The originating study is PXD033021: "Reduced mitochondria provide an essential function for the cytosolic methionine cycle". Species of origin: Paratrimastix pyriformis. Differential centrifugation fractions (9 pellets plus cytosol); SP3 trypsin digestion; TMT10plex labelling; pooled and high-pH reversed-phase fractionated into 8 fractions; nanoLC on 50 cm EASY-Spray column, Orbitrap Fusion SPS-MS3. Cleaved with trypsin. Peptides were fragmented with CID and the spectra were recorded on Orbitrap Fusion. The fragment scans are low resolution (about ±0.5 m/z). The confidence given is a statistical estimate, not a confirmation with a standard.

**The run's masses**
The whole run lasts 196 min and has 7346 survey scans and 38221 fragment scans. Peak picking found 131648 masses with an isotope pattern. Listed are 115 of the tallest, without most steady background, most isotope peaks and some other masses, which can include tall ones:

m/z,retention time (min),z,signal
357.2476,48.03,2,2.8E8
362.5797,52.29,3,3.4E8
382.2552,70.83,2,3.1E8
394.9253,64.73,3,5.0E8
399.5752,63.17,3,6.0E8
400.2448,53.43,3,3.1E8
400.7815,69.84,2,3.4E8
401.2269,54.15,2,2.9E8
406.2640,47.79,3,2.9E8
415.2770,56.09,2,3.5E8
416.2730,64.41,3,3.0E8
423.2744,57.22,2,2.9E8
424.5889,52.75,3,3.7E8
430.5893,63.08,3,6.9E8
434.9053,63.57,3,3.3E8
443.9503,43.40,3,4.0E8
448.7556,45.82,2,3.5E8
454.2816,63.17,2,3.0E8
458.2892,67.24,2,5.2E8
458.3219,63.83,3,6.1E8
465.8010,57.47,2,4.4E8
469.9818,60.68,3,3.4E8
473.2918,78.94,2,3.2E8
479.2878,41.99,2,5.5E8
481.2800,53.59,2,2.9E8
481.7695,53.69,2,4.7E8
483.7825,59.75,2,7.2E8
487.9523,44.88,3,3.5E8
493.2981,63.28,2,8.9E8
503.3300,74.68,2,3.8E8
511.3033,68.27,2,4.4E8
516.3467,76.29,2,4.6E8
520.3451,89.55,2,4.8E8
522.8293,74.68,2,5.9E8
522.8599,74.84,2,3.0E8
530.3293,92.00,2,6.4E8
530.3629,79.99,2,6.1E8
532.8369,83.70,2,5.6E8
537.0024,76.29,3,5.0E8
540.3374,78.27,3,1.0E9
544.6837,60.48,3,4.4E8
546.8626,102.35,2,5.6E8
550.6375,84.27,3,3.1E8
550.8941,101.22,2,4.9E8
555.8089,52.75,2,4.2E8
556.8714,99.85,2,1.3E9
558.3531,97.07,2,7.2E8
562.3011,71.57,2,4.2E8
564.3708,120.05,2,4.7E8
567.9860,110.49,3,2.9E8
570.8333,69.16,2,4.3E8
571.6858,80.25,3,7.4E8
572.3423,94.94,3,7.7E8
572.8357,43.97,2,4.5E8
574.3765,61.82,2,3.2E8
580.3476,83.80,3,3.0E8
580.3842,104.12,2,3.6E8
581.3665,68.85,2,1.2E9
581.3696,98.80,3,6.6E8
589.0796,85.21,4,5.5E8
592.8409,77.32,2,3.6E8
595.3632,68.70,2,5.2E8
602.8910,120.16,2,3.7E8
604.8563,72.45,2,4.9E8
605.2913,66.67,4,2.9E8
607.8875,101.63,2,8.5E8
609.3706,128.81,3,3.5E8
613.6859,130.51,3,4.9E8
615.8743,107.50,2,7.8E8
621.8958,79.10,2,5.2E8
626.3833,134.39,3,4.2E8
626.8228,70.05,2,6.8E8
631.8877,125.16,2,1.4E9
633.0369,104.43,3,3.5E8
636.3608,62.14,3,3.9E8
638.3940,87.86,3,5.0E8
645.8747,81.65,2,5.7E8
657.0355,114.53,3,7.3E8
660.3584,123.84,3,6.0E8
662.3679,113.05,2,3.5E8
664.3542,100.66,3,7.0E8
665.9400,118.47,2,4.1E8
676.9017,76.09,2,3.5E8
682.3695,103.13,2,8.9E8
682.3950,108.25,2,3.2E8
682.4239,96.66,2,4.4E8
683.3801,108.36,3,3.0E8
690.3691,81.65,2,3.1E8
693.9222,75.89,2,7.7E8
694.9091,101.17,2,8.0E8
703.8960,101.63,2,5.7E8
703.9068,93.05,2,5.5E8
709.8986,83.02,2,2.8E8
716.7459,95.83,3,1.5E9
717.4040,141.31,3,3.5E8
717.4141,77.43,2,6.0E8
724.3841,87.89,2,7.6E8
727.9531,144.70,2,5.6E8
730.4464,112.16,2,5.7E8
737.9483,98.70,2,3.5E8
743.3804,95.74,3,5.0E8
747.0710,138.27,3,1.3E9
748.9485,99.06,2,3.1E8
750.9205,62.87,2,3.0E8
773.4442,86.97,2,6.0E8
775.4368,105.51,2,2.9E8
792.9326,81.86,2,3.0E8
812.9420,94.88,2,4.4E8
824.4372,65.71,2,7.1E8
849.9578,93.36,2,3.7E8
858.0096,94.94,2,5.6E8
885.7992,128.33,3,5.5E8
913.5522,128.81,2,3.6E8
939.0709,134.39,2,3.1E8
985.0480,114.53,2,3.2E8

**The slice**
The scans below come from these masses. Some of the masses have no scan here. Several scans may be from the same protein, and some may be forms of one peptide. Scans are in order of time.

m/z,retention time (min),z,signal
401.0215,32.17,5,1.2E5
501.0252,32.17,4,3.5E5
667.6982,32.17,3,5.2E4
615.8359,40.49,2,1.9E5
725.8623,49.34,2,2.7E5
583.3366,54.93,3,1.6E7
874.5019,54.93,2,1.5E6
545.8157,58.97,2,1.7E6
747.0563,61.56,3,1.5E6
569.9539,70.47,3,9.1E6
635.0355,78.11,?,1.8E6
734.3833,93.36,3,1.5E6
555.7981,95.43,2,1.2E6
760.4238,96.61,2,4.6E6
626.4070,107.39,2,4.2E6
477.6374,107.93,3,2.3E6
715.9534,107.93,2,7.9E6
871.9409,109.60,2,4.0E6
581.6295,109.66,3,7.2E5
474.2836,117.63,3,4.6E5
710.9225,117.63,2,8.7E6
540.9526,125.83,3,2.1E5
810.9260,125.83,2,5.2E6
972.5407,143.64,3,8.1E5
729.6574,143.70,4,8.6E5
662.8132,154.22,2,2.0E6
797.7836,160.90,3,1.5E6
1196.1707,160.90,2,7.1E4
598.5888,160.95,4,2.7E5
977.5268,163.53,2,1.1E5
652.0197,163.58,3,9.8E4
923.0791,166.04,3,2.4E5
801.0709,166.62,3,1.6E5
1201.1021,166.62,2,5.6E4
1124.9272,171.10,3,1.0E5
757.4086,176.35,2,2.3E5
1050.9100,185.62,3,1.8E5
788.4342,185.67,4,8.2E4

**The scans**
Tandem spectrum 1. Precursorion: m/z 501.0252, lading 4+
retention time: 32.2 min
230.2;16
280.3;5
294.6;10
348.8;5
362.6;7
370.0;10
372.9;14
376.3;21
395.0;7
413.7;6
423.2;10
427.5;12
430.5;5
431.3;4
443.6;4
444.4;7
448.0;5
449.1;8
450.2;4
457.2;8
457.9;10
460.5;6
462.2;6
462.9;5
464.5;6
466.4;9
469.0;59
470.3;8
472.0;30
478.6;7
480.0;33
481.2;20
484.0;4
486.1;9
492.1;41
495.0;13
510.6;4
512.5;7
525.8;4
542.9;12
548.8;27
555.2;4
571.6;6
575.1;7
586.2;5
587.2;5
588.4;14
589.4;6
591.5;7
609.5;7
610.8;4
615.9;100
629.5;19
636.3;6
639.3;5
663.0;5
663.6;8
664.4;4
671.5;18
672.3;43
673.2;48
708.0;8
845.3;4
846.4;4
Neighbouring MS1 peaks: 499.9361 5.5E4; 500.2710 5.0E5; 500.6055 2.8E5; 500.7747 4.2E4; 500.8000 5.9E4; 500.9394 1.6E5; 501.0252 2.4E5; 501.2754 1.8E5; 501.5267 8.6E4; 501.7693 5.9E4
Peak assignments:
376.3 y1 +K(tmt)
588.4 y3 +PD
372.9 y4^2 +R
430.5 y5^2 +D
639.3 y8^2 +EEC(cam)
427.5 b3^2 +(tmt)-K(tmt)HE
492.1 b4^2 +E
629.5 b6^2 +C(cam)D
472.0 b7^3 +R
542.9 b9^3 +PD
294.6 b1^2 or y3^2
589.4 y3 M+1
Leading candidate: (tmt)-K(tmt)HEEC(cam)DRPDK(tmt)
Reliability: highly likely, 95%

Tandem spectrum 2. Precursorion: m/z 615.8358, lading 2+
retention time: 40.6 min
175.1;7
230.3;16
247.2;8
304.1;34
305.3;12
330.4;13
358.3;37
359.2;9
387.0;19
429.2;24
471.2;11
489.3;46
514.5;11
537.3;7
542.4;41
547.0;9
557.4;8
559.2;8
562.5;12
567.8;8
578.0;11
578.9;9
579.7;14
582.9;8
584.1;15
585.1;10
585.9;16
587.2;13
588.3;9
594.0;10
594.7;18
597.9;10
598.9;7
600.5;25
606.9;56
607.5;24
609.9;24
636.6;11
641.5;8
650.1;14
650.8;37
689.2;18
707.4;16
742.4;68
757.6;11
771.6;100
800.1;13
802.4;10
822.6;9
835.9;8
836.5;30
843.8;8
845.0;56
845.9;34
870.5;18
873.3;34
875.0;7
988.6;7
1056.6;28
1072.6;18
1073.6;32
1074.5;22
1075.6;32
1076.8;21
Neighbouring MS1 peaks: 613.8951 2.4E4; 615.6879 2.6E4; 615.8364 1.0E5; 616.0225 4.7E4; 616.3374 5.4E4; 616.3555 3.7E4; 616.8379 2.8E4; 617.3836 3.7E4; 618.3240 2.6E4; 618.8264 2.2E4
Peak assignments:
175.1 y1 +R
304.1 y2 +E
489.3 y4 +QG
689.2 y6 +AE
802.4 y7 +L
873.3 y8 +A
358.3 b1 +(tmt)-Q
429.2 b2 +A
542.4 b3 +L
742.4 b5 +AE
870.5 b6 +Q
1056.6 b8 +GE
471.2 y4-H2O
514.5 a3
606.9 prec-H2O^2
359.2 b1 M+1
Leading candidate: (tmt)-QALAEQGER
Reliability: almost certain, 99%

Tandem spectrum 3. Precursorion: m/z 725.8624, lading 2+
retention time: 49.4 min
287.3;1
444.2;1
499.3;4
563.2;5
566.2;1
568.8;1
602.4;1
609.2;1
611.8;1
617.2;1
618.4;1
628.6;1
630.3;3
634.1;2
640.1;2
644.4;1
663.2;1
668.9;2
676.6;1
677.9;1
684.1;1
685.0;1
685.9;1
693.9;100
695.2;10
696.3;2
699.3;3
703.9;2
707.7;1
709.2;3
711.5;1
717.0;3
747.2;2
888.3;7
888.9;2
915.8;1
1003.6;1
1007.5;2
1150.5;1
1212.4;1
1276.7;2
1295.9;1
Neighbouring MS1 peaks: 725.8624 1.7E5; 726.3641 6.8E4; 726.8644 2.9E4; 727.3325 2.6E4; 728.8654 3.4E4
Peak assignments:
888.3 y9
563.2 b3 +(tmt)-AM(ox)D
Leading candidate: (tmt)-AM(ox)DALQASGGER
Reliability: highly likely, 90%

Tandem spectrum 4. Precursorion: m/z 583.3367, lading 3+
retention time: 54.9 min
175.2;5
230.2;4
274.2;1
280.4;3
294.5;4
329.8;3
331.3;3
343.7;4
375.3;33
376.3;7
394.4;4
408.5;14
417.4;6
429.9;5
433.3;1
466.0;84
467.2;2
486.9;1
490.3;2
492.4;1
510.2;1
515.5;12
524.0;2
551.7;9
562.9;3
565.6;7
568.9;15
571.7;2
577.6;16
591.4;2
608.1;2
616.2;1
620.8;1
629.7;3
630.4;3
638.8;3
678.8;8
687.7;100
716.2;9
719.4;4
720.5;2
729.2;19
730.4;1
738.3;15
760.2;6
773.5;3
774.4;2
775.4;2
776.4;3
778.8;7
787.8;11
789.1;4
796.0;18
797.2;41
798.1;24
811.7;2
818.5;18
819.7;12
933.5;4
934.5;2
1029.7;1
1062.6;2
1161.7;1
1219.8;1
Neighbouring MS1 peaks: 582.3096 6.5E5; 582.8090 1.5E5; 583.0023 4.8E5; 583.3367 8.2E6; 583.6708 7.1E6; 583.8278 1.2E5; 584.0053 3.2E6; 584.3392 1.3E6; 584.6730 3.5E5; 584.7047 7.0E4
Peak assignments:
175.2 y1 +R
375.3 y3 +TV
591.4 y5 +TD
719.4 y6 +Q
818.5 y7 +V
933.5 y8 +D
1062.6 y9 +E
294.5 b1^2 +(tmt)-K(tmt)
343.7 b2^2 +V
408.5 b3^2 +E
466.0 b4^2 +D
1029.7 b5 +V
515.5 b5^2
687.7 b8^2 +QTD
738.3 b9^2 +T
787.8 b10^2 +V
729.2 b9-H2O^2
577.6 prec-H2O^3
376.3 y3 M+1
720.5 y6 M+1
934.5 y8 M+1
Leading candidate: (tmt)-K(tmt)VEDVQTDTVR
Reliability: almost certain, 99%

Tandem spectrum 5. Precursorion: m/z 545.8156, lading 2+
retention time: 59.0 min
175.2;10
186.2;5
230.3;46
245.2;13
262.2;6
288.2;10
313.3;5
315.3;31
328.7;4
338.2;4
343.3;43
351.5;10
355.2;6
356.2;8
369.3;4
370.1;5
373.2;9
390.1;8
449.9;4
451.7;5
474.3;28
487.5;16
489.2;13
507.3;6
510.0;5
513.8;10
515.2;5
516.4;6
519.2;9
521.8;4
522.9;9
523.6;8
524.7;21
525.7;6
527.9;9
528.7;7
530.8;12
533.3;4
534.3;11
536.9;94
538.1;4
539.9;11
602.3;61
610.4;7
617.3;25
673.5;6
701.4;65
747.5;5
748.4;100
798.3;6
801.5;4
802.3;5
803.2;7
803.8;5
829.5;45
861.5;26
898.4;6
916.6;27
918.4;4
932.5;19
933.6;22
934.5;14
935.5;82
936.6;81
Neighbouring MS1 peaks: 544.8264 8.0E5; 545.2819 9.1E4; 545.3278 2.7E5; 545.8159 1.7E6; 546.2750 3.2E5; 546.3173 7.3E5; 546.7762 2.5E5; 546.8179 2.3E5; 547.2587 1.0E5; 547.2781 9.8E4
Peak assignments:
175.2 y1 +R
262.2 y2 +S
390.1 y3 +Q
489.2 y4 +V
617.3 y5 +Q
748.4 y6 +M
343.3 b1 +(tmt)-I
474.3 b2 +M
602.3 b3 +Q
701.4 b4 +V
829.5 b5 +Q
916.6 b6 +S
373.2 y3-NH3
315.3 a1
673.5 a4
801.5 a5
245.2 y4^2 or y2-NH3
536.9 prec-H2O^2
Leading candidate: (tmt)-IMQVQSR
Reliability: almost certain, 99%

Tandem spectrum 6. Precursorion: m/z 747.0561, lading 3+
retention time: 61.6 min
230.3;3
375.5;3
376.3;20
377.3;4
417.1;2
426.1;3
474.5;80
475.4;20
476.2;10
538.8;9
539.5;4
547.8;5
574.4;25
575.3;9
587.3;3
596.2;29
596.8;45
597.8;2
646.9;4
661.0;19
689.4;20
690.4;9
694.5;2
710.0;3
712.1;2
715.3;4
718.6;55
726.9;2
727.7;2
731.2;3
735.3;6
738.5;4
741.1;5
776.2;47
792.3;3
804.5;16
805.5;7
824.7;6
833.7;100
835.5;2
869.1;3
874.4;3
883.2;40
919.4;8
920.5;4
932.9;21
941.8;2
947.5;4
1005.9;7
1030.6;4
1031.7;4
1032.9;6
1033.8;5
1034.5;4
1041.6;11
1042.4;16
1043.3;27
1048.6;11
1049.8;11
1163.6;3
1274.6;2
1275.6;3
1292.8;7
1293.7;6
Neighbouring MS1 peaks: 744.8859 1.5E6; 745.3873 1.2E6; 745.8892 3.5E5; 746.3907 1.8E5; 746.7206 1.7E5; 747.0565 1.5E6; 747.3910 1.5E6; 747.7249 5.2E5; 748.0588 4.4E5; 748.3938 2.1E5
Peak assignments:
376.3 y1 +K(tmt)
574.4 y3 +VV
689.4 y4 +D
804.5 y5 +D
919.4 y6 +D
1048.6 y7 +E
1163.6 y8 +D
646.9 y9^2 +E
947.5 b5
474.5 b5^2
538.8 b6^2 +E
596.8 b7^2 +D
661.0 b8^2 +E
718.6 b9^2 +D
776.2 b10^2 +D
833.7 b11^2 +D
883.2 b12^2 +V
932.9 b13^2 +V
1030.6 y7-H2O
1274.6 y9-H2O
377.3 y1 M+1
575.3 y3 M+1
690.4 y4 M+1
805.5 y5 M+1
920.5 y6 M+1
Leading candidate: (tmt)-K(tmt)SSADEDEDDDVVK(tmt)
Reliability: almost certain, 99%

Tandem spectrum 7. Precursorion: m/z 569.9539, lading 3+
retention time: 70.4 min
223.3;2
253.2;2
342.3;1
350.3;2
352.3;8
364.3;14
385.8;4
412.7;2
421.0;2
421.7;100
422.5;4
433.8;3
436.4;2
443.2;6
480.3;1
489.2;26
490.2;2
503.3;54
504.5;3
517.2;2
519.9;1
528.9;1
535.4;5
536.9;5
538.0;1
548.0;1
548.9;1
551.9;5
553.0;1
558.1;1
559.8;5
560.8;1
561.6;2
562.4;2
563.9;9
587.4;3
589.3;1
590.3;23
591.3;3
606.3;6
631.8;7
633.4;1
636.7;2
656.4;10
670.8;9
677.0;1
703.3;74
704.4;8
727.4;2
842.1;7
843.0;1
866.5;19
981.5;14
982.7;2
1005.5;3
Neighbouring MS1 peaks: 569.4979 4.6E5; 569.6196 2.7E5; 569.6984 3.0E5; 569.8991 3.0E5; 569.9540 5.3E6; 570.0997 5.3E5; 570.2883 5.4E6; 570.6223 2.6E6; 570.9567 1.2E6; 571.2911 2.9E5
Peak assignments:
535.4 y4
606.3 y5 +A
703.3 y6 +P
352.3 y6^2
866.5 y7 +Y
433.8 y7^2
981.5 y8 +D
559.8 y9^2 +H
443.2 b3 +(tmt)-GGV
590.3 b4 +F
364.3 b5^2 +H
421.7 b6^2 +D
1005.5 b7 +Y
503.3 b7^2
551.9 b8^2 +P
587.4 b9^2 +A
636.7 b10^2 +V
517.2 y4-H2O
563.9 prec-H2O^3
591.3 b4 M+1
704.4 y6 M+1
982.7 y8 M+1
Leading candidate: (tmt)-GGVFHDYPAVC(cam)TR
Reliability: almost certain, 99%

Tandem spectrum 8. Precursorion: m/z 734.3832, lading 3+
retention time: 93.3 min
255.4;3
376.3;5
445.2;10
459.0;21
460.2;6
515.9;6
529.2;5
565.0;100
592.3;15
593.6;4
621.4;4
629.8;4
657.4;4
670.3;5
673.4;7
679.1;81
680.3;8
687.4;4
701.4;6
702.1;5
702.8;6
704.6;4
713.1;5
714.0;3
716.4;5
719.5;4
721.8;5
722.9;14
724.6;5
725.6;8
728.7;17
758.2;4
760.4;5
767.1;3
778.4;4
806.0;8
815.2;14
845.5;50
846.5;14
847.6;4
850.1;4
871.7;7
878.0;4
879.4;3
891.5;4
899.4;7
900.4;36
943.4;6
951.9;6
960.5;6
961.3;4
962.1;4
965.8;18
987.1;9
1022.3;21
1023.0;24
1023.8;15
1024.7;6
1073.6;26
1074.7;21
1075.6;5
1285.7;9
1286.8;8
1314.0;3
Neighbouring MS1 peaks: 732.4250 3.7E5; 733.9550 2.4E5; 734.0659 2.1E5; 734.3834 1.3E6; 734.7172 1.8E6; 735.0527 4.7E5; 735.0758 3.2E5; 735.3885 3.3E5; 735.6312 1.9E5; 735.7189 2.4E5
Peak assignments:
687.4 y6
845.5 y8 +SA
960.5 y9 +D
1073.6 y10 +I
1285.7 y12 +PD
445.2 b2 +(tmt)-SQ
592.3 b3 +F
760.4 b5 +PA
459.0 b6^2 +R
565.0 b8^2 +PD
621.4 b9^2 +I
679.1 b10^2 +D
758.2 b12^2 +SA
815.2 b13^2 +N
871.7 b14^2 +I
900.4 b15^2 +G
965.8 b16^2 +M
728.7 prec-H2O^3
846.5 y8 M+1
961.3 y9 M+1
1074.7 y10 M+1
1286.8 y12 M+1
Leading candidate: (tmt)-SQFPARPDIDSANIGMPR
Reliability: almost certain, 99%

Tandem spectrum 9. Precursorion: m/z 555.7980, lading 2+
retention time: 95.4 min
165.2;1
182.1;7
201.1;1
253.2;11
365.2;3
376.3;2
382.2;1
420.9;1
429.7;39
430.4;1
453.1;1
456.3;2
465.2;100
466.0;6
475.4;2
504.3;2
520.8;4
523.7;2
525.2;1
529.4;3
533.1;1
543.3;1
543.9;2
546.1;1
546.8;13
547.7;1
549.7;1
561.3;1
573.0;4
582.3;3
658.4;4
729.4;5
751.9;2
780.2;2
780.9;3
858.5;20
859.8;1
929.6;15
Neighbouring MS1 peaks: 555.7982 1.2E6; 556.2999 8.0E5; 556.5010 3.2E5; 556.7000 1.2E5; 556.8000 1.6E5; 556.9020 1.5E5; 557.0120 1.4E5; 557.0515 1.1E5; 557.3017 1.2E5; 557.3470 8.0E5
Peak assignments:
182.1 y1 +Y
253.2 y2 +A
382.2 y3 +E
582.3 y5 +EA
529.4 b3 +(tmt)-SIV
658.4 b4 +E
729.4 b5 +A
858.5 b6 +E
929.6 b7 +A
546.8 prec-H2O^2
Leading candidate: (tmt)-SIVEAEAY
Reliability: almost certain, 99%

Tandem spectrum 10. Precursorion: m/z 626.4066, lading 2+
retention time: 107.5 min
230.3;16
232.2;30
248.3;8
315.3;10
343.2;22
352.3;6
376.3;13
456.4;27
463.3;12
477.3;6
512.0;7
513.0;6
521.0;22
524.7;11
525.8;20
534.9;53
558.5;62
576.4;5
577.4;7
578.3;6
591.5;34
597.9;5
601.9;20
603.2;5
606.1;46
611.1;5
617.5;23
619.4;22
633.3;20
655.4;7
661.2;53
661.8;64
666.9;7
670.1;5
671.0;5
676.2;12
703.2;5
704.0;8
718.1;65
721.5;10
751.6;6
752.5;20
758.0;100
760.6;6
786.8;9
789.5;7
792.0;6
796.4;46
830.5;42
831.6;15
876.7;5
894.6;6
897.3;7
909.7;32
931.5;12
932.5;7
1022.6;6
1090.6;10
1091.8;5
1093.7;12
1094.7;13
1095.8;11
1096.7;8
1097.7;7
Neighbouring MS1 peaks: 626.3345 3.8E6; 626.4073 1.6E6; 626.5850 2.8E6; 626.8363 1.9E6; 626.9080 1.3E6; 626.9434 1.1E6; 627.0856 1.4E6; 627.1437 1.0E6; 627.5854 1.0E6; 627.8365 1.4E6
Peak assignments:
376.3 y1 +K(tmt)
463.3 y2 +S
576.4 y3 +L
633.3 y4 +G
796.4 y5 +Y
909.7 y6 +L
343.2 b1 +(tmt)-L
456.4 b2 +L
619.4 b3 +Y
789.5 b5 +GL
876.7 b6 +S
315.3 a1
591.5 a3
617.5 prec-H2O^2
Leading candidate: (tmt)-LLYGLSK(tmt)
Reliability: almost certain, 99%

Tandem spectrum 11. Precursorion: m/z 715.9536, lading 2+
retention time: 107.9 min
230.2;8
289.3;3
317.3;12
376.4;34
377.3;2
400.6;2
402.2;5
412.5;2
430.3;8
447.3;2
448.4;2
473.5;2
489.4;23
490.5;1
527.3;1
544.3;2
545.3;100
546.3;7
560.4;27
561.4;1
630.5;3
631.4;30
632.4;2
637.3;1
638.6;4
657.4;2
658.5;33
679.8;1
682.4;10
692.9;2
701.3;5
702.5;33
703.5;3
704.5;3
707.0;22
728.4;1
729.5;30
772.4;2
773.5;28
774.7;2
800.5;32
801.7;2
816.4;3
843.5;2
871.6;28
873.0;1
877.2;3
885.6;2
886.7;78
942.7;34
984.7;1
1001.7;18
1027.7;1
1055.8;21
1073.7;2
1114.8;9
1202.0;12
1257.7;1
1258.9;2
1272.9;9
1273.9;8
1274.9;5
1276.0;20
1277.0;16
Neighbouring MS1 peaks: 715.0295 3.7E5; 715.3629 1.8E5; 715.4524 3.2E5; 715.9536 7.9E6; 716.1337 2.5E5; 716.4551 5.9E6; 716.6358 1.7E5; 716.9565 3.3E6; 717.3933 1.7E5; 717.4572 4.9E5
Peak assignments:
376.4 y1 +K(tmt)
489.4 y2 +I
560.4 y3 +A
631.4 y4 +A
702.5 y5 +A
773.5 y6 +A
886.7 y7 +L
1001.7 y8 +D
1114.8 y9 +I
317.3 b1 +(tmt)-S
430.3 b2 +I
545.3 b3 +D
658.5 b4 +L
729.5 b5 +A
800.5 b6 +A
871.6 b7 +A
942.7 b8 +A
1055.8 b9 +I
289.3 a1
402.2 a2
630.5 a4
772.4 a6
707.0 prec-H2O^2
377.3 y1 M+1
490.5 y2 M+1
546.3 b3 M+1
561.4 y3 M+1
632.4 y4 M+1
703.5 y5 M+1
774.7 y6 M+1
Leading candidate: (tmt)-SIDLAAAAIK(tmt)
Reliability: almost certain, 99%

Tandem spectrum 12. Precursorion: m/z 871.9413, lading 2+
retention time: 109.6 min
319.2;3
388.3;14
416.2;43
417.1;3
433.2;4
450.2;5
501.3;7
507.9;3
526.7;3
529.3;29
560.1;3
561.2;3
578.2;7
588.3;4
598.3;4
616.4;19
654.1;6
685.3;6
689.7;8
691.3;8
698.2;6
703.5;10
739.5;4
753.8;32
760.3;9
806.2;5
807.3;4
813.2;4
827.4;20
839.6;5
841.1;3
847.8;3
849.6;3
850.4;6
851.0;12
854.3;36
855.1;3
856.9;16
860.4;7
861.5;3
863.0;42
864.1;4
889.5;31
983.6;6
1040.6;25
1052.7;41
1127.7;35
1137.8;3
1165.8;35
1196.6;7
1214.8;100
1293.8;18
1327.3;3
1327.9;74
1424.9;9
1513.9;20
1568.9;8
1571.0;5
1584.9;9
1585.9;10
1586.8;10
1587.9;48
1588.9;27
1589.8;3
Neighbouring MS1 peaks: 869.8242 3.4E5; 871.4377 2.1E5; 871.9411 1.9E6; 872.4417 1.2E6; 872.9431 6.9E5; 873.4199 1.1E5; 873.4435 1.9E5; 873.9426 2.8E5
Peak assignments:
319.2 y3 +SGR
450.2 y4 +M
578.2 y5 +Q
854.3 y7 +YI
983.6 y8 +E
1040.6 y9 +G
1127.7 y10 +S
1214.8 y11 +S
1327.9 y12 +L
416.2 b1 +(tmt)-W
529.3 b2 +L
616.4 b3 +S
703.5 b4 +S
760.3 b5 +G
889.5 b6 +E
1052.7 b7 +Y
1165.8 b8 +I
1293.8 b9 +Q
1424.9 b10 +M
1568.9 b12 +SG
433.2 y4-NH3
1196.6 y11-H2O
685.3 b4-H2O
388.3 a1
1137.8 a8
863.0 prec-H2O^2
417.1 b1 M+1
855.1 y7 M+1
Leading candidate: (tmt)-WLSSGEYIQMSGR
Reliability: almost certain, 99%

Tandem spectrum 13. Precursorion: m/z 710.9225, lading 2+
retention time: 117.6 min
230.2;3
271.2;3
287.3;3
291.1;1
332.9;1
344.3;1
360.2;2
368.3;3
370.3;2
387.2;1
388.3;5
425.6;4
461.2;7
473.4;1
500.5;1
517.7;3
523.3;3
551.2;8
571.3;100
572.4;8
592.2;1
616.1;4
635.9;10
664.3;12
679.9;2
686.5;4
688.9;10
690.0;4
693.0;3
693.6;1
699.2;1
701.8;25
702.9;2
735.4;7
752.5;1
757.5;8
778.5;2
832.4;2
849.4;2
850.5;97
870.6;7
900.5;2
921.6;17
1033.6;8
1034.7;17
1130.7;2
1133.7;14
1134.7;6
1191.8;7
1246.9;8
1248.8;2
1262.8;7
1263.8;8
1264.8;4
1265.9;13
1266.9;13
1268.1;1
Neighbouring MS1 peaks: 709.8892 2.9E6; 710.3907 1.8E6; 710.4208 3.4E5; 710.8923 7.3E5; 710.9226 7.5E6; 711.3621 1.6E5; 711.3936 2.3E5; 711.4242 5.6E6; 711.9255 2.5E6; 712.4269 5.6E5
Peak assignments:
571.3 y5
686.5 y6 +D
757.5 y7 +A
870.6 y8 +L
1033.6 y9 +Y
287.3 b1 +(tmt)-G
388.3 b2 +T
551.2 b3 +Y
664.3 b4 +L
735.4 b5 +A
850.5 b6 +D
921.6 b7 +A
1034.7 b8 +L
1133.7 b9 +V
1246.9 b10 +L
271.2 y2-NH3
360.2 a2
523.3 a3
701.8 prec-H2O^2
572.4 y5 M+1
Leading candidate: (tmt)-GTYLADALVLR
Reliability: almost certain, 99%

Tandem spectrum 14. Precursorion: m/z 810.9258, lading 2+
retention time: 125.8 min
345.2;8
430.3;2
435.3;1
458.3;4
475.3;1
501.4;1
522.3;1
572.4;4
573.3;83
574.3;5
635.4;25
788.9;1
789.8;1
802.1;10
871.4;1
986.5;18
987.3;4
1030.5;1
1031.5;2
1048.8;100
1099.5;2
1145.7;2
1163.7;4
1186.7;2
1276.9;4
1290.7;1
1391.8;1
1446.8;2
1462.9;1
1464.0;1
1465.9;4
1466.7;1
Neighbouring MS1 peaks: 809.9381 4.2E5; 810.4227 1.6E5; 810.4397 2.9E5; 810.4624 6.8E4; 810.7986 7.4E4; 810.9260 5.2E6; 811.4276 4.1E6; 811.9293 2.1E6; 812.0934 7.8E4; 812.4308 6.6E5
Peak assignments:
435.3 y3 +FLR
522.3 y4 +S
635.4 y5 +L
1048.8 y9
1163.7 y10 +D
1276.9 y11 +L
345.2 b1 +(tmt)-D
458.3 b2 +L
573.3 b3 +D
871.4 b6 +PSN
986.5 b7 +D
1099.5 b8 +L
1186.7 b9 +S
1446.8 b11 +FL
1031.5 y9-NH3
430.3 a2
802.1 prec-H2O^2
574.3 b3 M+1
987.3 b7 M+1
Leading candidate: (tmt)-DLDPSNDLSFLR
Reliability: almost certain, 99%

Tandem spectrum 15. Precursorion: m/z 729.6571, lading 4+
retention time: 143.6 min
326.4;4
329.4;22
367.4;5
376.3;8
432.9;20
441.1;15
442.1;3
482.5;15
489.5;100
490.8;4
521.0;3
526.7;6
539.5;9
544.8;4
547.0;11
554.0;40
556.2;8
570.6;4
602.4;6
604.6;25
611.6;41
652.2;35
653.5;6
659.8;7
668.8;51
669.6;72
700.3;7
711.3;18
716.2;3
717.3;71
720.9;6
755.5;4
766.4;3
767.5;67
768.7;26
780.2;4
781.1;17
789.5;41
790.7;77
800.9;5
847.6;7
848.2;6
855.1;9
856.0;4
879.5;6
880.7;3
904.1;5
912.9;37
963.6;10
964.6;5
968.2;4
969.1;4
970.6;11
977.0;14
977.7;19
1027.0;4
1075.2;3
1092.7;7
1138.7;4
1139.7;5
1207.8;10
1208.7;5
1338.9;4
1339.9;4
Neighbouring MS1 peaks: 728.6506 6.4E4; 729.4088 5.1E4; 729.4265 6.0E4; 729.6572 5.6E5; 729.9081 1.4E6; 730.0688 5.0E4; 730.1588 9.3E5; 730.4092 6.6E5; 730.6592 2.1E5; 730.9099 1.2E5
Peak assignments:
376.3 y1 +K(tmt)
367.4 y2^2 +K(tmt)
441.1 y3^2 +F
977.7 y4 +P
489.5 y4^2
554.0 y5^2 +E
611.6 y6^2 +D
789.5 y9^2 +QID
855.1 y10^2 +M
912.9 y11^2 +D
977.0 y12^2 +E
1075.2 y14^2 +PV
717.3 y14^3
329.4 b1 +(tmt)-V
539.5 b3 +PL
767.5 b5 +LD
432.9 b6^2 +P
963.6 b7 +V
482.5 b7^2
1092.7 b8 +E
547.0 b8^2
1207.8 b9 +D
604.6 b9^2
1338.9 b10 +M
790.7 b12^2 +QI
848.2 b13^2 +D
711.3 y14-H2O^3
964.6 b7 M+1
1208.7 b9 M+1
Leading candidate: (tmt)-VPLLDPVEDMQIDDEPFK(tmt)K(tmt)
Reliability: almost certain, 99%

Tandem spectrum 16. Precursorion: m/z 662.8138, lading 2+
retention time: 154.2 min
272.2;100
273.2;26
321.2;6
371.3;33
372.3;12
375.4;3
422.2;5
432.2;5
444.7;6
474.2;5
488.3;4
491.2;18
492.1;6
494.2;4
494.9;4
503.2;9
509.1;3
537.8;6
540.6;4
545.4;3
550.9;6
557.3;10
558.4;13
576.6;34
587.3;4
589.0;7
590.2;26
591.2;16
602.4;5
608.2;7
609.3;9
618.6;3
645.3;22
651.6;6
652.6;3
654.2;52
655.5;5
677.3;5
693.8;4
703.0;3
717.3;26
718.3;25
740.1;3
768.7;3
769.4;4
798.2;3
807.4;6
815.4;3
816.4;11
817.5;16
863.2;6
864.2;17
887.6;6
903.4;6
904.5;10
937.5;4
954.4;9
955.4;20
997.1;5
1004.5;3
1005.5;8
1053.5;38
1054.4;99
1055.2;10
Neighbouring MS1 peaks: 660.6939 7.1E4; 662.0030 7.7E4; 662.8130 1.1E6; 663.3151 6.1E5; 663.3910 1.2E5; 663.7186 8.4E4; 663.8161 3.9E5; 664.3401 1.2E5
Peak assignments:
272.2 y2 +PR
371.3 y3 +V
557.3 y4 +W
717.3 y5 +C(cam)
816.4 y6 +V
903.4 y7 +S
1004.5 y8 +T
576.6 y9^2 +F
321.2 b2 +(ac)-MF
422.2 b3 +T
608.2 b5 +SV
954.4 b7 +C(cam)W
1053.5 b8 +V
491.2 b4-H2O
590.2 b5-H2O
654.2 prec-H2O^2
372.3 y3 M+1
492.1 b4-H2O M+1
Leading candidate: (ac)-MFTSVC(cam)WVPR
Reliability: almost certain, 99%

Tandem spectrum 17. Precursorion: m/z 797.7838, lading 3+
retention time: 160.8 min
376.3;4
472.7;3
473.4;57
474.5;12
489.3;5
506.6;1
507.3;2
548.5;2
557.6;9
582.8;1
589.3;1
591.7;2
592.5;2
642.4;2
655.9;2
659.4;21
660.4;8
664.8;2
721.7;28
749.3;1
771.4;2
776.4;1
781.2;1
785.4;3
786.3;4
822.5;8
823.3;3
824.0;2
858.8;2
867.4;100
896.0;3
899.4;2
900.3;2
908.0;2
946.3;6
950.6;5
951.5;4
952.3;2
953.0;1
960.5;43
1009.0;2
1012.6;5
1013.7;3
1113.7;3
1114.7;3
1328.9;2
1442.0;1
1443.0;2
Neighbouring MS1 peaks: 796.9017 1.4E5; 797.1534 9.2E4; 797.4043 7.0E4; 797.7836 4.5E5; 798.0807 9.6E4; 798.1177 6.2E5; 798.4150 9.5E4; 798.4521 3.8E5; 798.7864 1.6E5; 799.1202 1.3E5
Peak assignments:
376.3 y1 +K(tmt)
473.4 y2 +P
659.4 y3 +W
822.5 y4 +Y
950.6 y5 +Q
771.4 b5
899.4 b6 +Q
1012.6 b7 +I
1113.7 b8 +T
557.6 b8^2
664.8 b10^2 +SQ
721.7 b11^2 +L
785.4 b12^2 +Q
867.4 b13^2 +Y
960.5 b14^2 +W
474.5 y2 M+1
660.4 y3 M+1
823.3 y4 M+1
900.3 b6 M+1
1013.7 b7 M+1
1114.7 b8 M+1
Leading candidate: (tmt)-VEALEQITSQLQYWPK(tmt)
Reliability: almost certain, 99%

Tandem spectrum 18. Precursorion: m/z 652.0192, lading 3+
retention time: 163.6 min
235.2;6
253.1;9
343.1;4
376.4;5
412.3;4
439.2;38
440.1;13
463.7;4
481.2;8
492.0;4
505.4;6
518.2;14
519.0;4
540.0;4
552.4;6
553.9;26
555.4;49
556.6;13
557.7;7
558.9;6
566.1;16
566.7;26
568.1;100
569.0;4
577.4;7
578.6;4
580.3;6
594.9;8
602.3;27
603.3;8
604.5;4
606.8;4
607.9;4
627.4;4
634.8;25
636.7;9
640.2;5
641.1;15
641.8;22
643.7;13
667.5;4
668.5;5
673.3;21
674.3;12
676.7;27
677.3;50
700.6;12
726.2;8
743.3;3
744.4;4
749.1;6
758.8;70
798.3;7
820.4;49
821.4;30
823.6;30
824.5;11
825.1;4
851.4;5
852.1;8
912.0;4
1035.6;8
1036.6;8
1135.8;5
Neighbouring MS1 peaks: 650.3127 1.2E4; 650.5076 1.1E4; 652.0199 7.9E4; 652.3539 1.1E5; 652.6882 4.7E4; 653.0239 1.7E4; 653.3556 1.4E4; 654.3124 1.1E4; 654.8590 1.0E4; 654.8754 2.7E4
Peak assignments:
253.1 y2 +PH
439.2 y3 +W
602.3 y4 +Y
673.3 y5 +A
820.4 y6 +F
566.7 y9^2 +PDV
594.9 y10^2 +G
700.6 y13^2 +PGG
343.1 b1 +(tmt)-L
555.4 b3 +VI
823.6 b7
1035.6 b9 +PD
568.1 b10^2 +V
641.8 b11^2 +F
677.3 b12^2 +A
758.8 b13^2 +Y
851.4 b14^2 +W
235.2 y2-H2O
518.2 b9^2 or y8^2
440.1 y3 M+1
556.6 b3 M+1
603.3 y4 M+1
821.4 y6 M+1
824.5 b7 M+1
Leading candidate: (tmt)-LVIPGGGPDVFAYWPH
Reliability: almost certain, 99%

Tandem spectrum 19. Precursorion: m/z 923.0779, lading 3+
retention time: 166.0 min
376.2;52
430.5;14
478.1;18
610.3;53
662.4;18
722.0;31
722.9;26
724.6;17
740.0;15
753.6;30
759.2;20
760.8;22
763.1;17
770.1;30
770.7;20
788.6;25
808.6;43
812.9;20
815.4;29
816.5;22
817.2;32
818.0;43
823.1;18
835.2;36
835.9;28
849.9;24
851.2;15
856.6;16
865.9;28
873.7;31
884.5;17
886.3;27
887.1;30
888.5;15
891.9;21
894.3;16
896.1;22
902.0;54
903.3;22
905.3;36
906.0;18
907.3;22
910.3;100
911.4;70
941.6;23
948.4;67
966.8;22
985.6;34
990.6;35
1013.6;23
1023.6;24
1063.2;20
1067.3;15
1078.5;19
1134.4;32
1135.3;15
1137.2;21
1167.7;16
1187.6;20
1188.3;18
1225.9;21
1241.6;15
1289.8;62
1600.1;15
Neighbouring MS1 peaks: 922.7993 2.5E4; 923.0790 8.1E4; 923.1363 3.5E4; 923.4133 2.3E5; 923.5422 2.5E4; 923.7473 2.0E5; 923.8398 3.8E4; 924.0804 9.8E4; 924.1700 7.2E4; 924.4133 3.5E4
Peak assignments:
376.2 y1 +K(tmt)
610.3 y3 +SF
770.1 y4 +C(cam)
753.6 y10^2
910.3 y12^2 +WQ
966.8 y13^2 +I
1023.6 y14^2 +I
1225.9 y17^2 +C(cam)DE
1289.8 y18^2 +Q
478.1 b3 +(ac)-M(ox)QC(cam)
722.0 b5 +DE
835.2 b6 +I
1134.4 b8 +IW
990.6 b15-H2O^2
1187.6 b18-H2O^2
817.2 y11^2 or b6-H2O
1135.3 b8 M+1
Leading candidate: (ac)-M(ox)QC(cam)DEIIWQC(cam)VNQSFC(cam)SFK(tmt)
Reliability: almost certain, 99%

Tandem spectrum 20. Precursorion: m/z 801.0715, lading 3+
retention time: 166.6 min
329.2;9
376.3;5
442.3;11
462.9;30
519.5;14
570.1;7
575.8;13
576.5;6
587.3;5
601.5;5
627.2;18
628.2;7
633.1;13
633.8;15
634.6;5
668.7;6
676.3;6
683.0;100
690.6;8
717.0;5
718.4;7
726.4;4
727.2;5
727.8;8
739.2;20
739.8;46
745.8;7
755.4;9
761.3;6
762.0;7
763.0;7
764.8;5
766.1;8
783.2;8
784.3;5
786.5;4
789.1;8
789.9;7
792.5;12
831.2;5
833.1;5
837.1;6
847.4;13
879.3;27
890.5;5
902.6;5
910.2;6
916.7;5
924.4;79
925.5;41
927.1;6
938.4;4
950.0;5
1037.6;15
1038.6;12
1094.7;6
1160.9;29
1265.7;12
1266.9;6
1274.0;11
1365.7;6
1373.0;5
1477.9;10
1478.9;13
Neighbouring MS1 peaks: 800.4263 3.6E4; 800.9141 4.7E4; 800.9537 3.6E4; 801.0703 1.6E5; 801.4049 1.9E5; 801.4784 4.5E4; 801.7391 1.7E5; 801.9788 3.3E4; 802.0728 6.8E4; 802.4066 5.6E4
Peak assignments:
627.2 y5
726.4 y6 +V
924.4 y8 +PT
462.9 y8^2
519.5 y9^2 +I
761.3 b4
890.5 b5 +E
1265.7 b8 +FLD
1477.9 b10 +VI
739.8 b10^2
916.7 b14^2
683.0 y12^2 or b9^2
1037.6 y9 or b6
628.2 y5 M+1
925.5 y8 M+1
Leading candidate: (tmt)-WETDEFLDVIPTVGFTM(ox)R
Reliability: almost certain, 99%

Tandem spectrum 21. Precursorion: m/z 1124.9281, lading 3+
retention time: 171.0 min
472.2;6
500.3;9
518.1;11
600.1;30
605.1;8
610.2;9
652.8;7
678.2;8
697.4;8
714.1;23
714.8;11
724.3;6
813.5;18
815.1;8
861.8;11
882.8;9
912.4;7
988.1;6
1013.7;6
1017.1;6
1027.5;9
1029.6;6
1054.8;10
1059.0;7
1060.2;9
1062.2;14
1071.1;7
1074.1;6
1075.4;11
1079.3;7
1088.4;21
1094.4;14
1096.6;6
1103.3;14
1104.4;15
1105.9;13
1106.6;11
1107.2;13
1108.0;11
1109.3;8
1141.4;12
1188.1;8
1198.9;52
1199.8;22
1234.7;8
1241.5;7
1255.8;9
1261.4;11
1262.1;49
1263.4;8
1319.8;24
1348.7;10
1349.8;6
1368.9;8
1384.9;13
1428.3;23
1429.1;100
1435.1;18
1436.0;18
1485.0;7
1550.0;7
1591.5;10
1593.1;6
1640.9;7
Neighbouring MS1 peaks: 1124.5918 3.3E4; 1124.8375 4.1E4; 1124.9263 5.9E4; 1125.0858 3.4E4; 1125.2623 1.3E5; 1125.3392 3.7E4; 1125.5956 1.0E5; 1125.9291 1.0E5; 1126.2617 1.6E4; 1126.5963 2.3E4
Peak assignments:
610.2 y3 +SFK(tmt)
1198.9 y9
600.1 y9^2
678.2 y10^2 +R
912.4 y15^2
1105.9 y19^2
1141.4 y20^2 +A
1384.9 y24^2
1428.3 y25^2 +S
1485.0 y26^2 +I
1062.2 y28^3 +QS
518.1 b4
605.1 b5 +S
1234.7 b11
1088.4 b20^2
1096.6 y19-H2O^2
500.3 b4-H2O
1075.4 b9-NH3
1079.3 b20-H2O^2
1199.8 y9 M+1
Leading candidate: (ac)-M(ox)QSISMQDLAALMAAQQAARPPPALISFK(tmt)
Reliability: highly likely, 90%

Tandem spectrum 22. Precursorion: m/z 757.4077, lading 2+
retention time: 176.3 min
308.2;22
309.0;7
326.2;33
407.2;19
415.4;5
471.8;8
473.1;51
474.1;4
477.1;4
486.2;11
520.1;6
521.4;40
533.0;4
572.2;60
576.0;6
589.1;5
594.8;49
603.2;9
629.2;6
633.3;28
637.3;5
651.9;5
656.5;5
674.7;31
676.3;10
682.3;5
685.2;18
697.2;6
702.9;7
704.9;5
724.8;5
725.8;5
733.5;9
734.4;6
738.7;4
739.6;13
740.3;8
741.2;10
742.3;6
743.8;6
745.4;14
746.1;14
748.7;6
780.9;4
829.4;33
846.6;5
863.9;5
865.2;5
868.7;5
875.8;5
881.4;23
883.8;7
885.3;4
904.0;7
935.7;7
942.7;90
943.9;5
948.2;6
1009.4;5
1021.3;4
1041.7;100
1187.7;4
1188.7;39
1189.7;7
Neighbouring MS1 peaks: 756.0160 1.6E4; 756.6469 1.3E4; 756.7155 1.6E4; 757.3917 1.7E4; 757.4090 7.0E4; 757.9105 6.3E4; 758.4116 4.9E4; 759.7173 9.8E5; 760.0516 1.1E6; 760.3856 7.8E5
Peak assignments:
326.2 y2 +C(cam)F
473.1 y3 +F
572.2 y4 +V
685.2 y5 +I
881.4 y7 +PV
1009.4 y8 +Q
633.3 b3 +(tmt)-QFQ
829.4 b5 +PV
942.7 b6 +I
1041.7 b7 +V
1188.7 b8 +F
308.2 y2-H2O
474.1 y3 M+1
1189.7 b8 M+1
Leading candidate: (tmt)-QFQPVIVFC(cam)F
Reliability: almost certain, 99%

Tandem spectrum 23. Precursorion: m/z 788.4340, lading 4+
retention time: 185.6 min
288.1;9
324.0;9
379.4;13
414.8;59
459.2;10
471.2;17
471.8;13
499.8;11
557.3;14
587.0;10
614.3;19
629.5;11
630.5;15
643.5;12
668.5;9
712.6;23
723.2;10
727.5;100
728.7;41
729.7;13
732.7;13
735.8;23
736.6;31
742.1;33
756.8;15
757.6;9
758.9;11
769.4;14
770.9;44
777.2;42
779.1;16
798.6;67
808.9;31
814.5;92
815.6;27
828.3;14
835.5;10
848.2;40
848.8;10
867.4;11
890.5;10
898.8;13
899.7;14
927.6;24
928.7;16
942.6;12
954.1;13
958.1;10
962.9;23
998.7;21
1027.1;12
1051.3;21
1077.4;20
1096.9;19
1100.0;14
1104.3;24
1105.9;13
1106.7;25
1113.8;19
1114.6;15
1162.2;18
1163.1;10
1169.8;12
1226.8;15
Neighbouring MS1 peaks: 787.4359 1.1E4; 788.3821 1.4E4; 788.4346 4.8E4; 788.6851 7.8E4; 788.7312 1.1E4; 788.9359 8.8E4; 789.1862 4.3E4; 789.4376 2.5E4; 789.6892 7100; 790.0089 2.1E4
Peak assignments:
630.5 y5
727.5 y6 +P
814.5 y7 +S
927.6 y8 +L
643.5 y11^2 +WTA
1105.9 y20^2
1162.2 y21^2 +L
629.5 b4
828.3 b6 +QA
414.8 b6^2
1113.8 b9 +LGD
1226.8 b10 +I
742.1 b12^2 +QQ
798.6 b13^2 +L
848.2 b14^2 +V
499.8 y9^2 or b8^2
998.7 y9 or b8
1077.4 y19^2 or b18^2
815.6 y7 M+1
928.7 y8 M+1
1114.6 b9 M+1
Leading candidate: (tmt)-EAAQQALGDIQQLVGNWTALSPTQIIR
Reliability: almost certain, 99%

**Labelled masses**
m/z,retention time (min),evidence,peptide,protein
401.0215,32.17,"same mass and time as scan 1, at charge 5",(tmt)-K(tmt)HEEC(cam)DRPDK(tmt),Signal recognition particle subunit SRP68 (A0ABQ8U6U6)
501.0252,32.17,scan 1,(tmt)-K(tmt)HEEC(cam)DRPDK(tmt),Signal recognition particle subunit SRP68 (A0ABQ8U6U6)
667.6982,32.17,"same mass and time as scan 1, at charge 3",(tmt)-K(tmt)HEEC(cam)DRPDK(tmt),Signal recognition particle subunit SRP68 (A0ABQ8U6U6)
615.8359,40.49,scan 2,(tmt)-QALAEQGER,Nuclear pore complex protein (A0ABQ8UNH9)
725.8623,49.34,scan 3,(tmt)-AM(ox)DALQASGGER,ATP-dependent RNA helicase DOB1 (A0ABQ8UMG4)
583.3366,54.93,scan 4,(tmt)-K(tmt)VEDVQTDTVR,Protein MAK16 homolog (A0ABQ8URN0)
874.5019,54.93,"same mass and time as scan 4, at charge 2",(tmt)-K(tmt)VEDVQTDTVR,Protein MAK16 homolog (A0ABQ8URN0)
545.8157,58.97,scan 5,(tmt)-IMQVQSR,Protein MAK16 homolog (A0ABQ8URN0)
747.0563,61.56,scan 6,(tmt)-K(tmt)SSADEDEDDDVVK(tmt),Periodic tryptophan protein 1 (A0ABQ8UIM8)
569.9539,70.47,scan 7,(tmt)-GGVFHDYPAVC(cam)TR,Signal recognition particle subunit SRP68 (A0ABQ8U6U6)
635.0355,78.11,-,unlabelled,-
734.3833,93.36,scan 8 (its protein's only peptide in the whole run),(tmt)-SQFPARPDIDSANIGMPR,Uncharacterized protein (A0ABQ8UT48) (rests on one peptide)
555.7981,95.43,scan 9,(tmt)-SIVEAEAY,Signal recognition particle subunit SRP68 (A0ABQ8U6U6)
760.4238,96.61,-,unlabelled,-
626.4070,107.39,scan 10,(tmt)-LLYGLSK(tmt),Nuclear pore complex protein (A0ABQ8UNH9)
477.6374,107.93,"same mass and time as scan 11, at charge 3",(tmt)-SIDLAAAAIK(tmt),Signal recognition particle subunit SRP68 (A0ABQ8U6U6)
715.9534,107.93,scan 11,(tmt)-SIDLAAAAIK(tmt),Signal recognition particle subunit SRP68 (A0ABQ8U6U6)
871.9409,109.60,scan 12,(tmt)-WLSSGEYIQMSGR,ATP-dependent RNA helicase DOB1 (A0ABQ8UMG4)
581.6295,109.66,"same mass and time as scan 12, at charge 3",(tmt)-WLSSGEYIQMSGR,ATP-dependent RNA helicase DOB1 (A0ABQ8UMG4)
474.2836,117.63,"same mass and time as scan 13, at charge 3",(tmt)-GTYLADALVLR,Signal recognition particle subunit SRP68 (A0ABQ8U6U6)
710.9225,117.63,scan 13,(tmt)-GTYLADALVLR,Signal recognition particle subunit SRP68 (A0ABQ8U6U6)
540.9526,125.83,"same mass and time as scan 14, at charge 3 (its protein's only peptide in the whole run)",(tmt)-DLDPSNDLSFLR,Dynein light chain roadblock-type (A0ABQ8UPR4) (rests on one peptide)
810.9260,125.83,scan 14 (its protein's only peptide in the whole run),(tmt)-DLDPSNDLSFLR,Dynein light chain roadblock-type (A0ABQ8UPR4) (rests on one peptide)
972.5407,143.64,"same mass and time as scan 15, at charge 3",(tmt)-VPLLDPVEDMQIDDEPFK(tmt)K(tmt),ATP-dependent RNA helicase DOB1 (A0ABQ8UMG4)
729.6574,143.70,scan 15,(tmt)-VPLLDPVEDMQIDDEPFK(tmt)K(tmt),ATP-dependent RNA helicase DOB1 (A0ABQ8UMG4)
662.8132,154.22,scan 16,(ac)-MFTSVC(cam)WVPR,Periodic tryptophan protein 1 (A0ABQ8UIM8)
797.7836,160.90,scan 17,(tmt)-VEALEQITSQLQYWPK(tmt),Protein MAK16 homolog (A0ABQ8URN0)
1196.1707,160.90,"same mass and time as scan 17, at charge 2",(tmt)-VEALEQITSQLQYWPK(tmt),Protein MAK16 homolog (A0ABQ8URN0)
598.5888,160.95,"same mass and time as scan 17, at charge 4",(tmt)-VEALEQITSQLQYWPK(tmt),Protein MAK16 homolog (A0ABQ8URN0)
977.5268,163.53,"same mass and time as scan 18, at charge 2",(tmt)-LVIPGGGPDVFAYWPH,Nuclear pore complex protein (A0ABQ8UNH9)
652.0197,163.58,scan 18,(tmt)-LVIPGGGPDVFAYWPH,Nuclear pore complex protein (A0ABQ8UNH9)
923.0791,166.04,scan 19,(ac)-M(ox)QC(cam)DEIIWQC(cam)VNQSFC(cam)SFK(tmt),Protein MAK16 homolog (A0ABQ8URN0)
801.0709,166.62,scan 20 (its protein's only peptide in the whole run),(tmt)-WETDEFLDVIPTVGFTM(ox)R,Small GTP-binding protein domain (A0ABQ8UJA3) (rests on one peptide)
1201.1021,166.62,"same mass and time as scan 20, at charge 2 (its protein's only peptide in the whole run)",(tmt)-WETDEFLDVIPTVGFTM(ox)R,Small GTP-binding protein domain (A0ABQ8UJA3) (rests on one peptide)
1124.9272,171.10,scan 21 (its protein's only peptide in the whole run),(ac)-M(ox)QSISMQDLAALMAAQQAARPPPALISFK(tmt),Proteasomal ubiquitin receptor ADRM1 (A0ABQ8U638) (rests on one peptide)
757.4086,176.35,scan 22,(tmt)-QFQPVIVFC(cam)F,ATP-dependent RNA helicase DOB1 (A0ABQ8UMG4)
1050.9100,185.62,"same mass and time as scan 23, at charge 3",(tmt)-EAAQQALGDIQQLVGNWTALSPTQIIR,Nuclear pore complex protein (A0ABQ8UNH9)
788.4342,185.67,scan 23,(tmt)-EAAQQALGDIQQLVGNWTALSPTQIIR,Nuclear pore complex protein (A0ABQ8UNH9)

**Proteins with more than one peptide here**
- Scans 1, 7, 9, 11 and 13: 5 peptides of Signal recognition particle subunit SRP68 (PAPYR_11330, A0ABQ8U6U6). These scans cover residues 32-44, 138-145, 366-376 and 665-684 of its 838 residues.
- Scans 2, 10, 18 and 23: 4 peptides of Nuclear pore complex protein (PAPYR_2969, A0ABQ8UNH9). These scans cover residues 260-266, 424-439, 664-672 and 1111-1137 of its 1393 residues.
- Scans 3, 12, 15 and 22: 4 peptides of ATP-dependent RNA helicase DOB1 (PAPYR_3393, A0ABQ8UMG4). These scans cover residues 336-347, 379-388, 505-517 and 891-909 of its 1175 residues.
- Scans 4, 5, 17 and 19: 4 peptides of Protein MAK16 homolog (PAPYR_2647, A0ABQ8URN0). These scans cover residues 1-19, 87-102, 115-121 and 127-137 of its 232 residues.
- Scans 6 and 16: 2 peptides of Periodic tryptophan protein 1 (PAPYR_5150, A0ABQ8UIM8). These scans cover residues 1-10 and 59-72 of its 497 residues.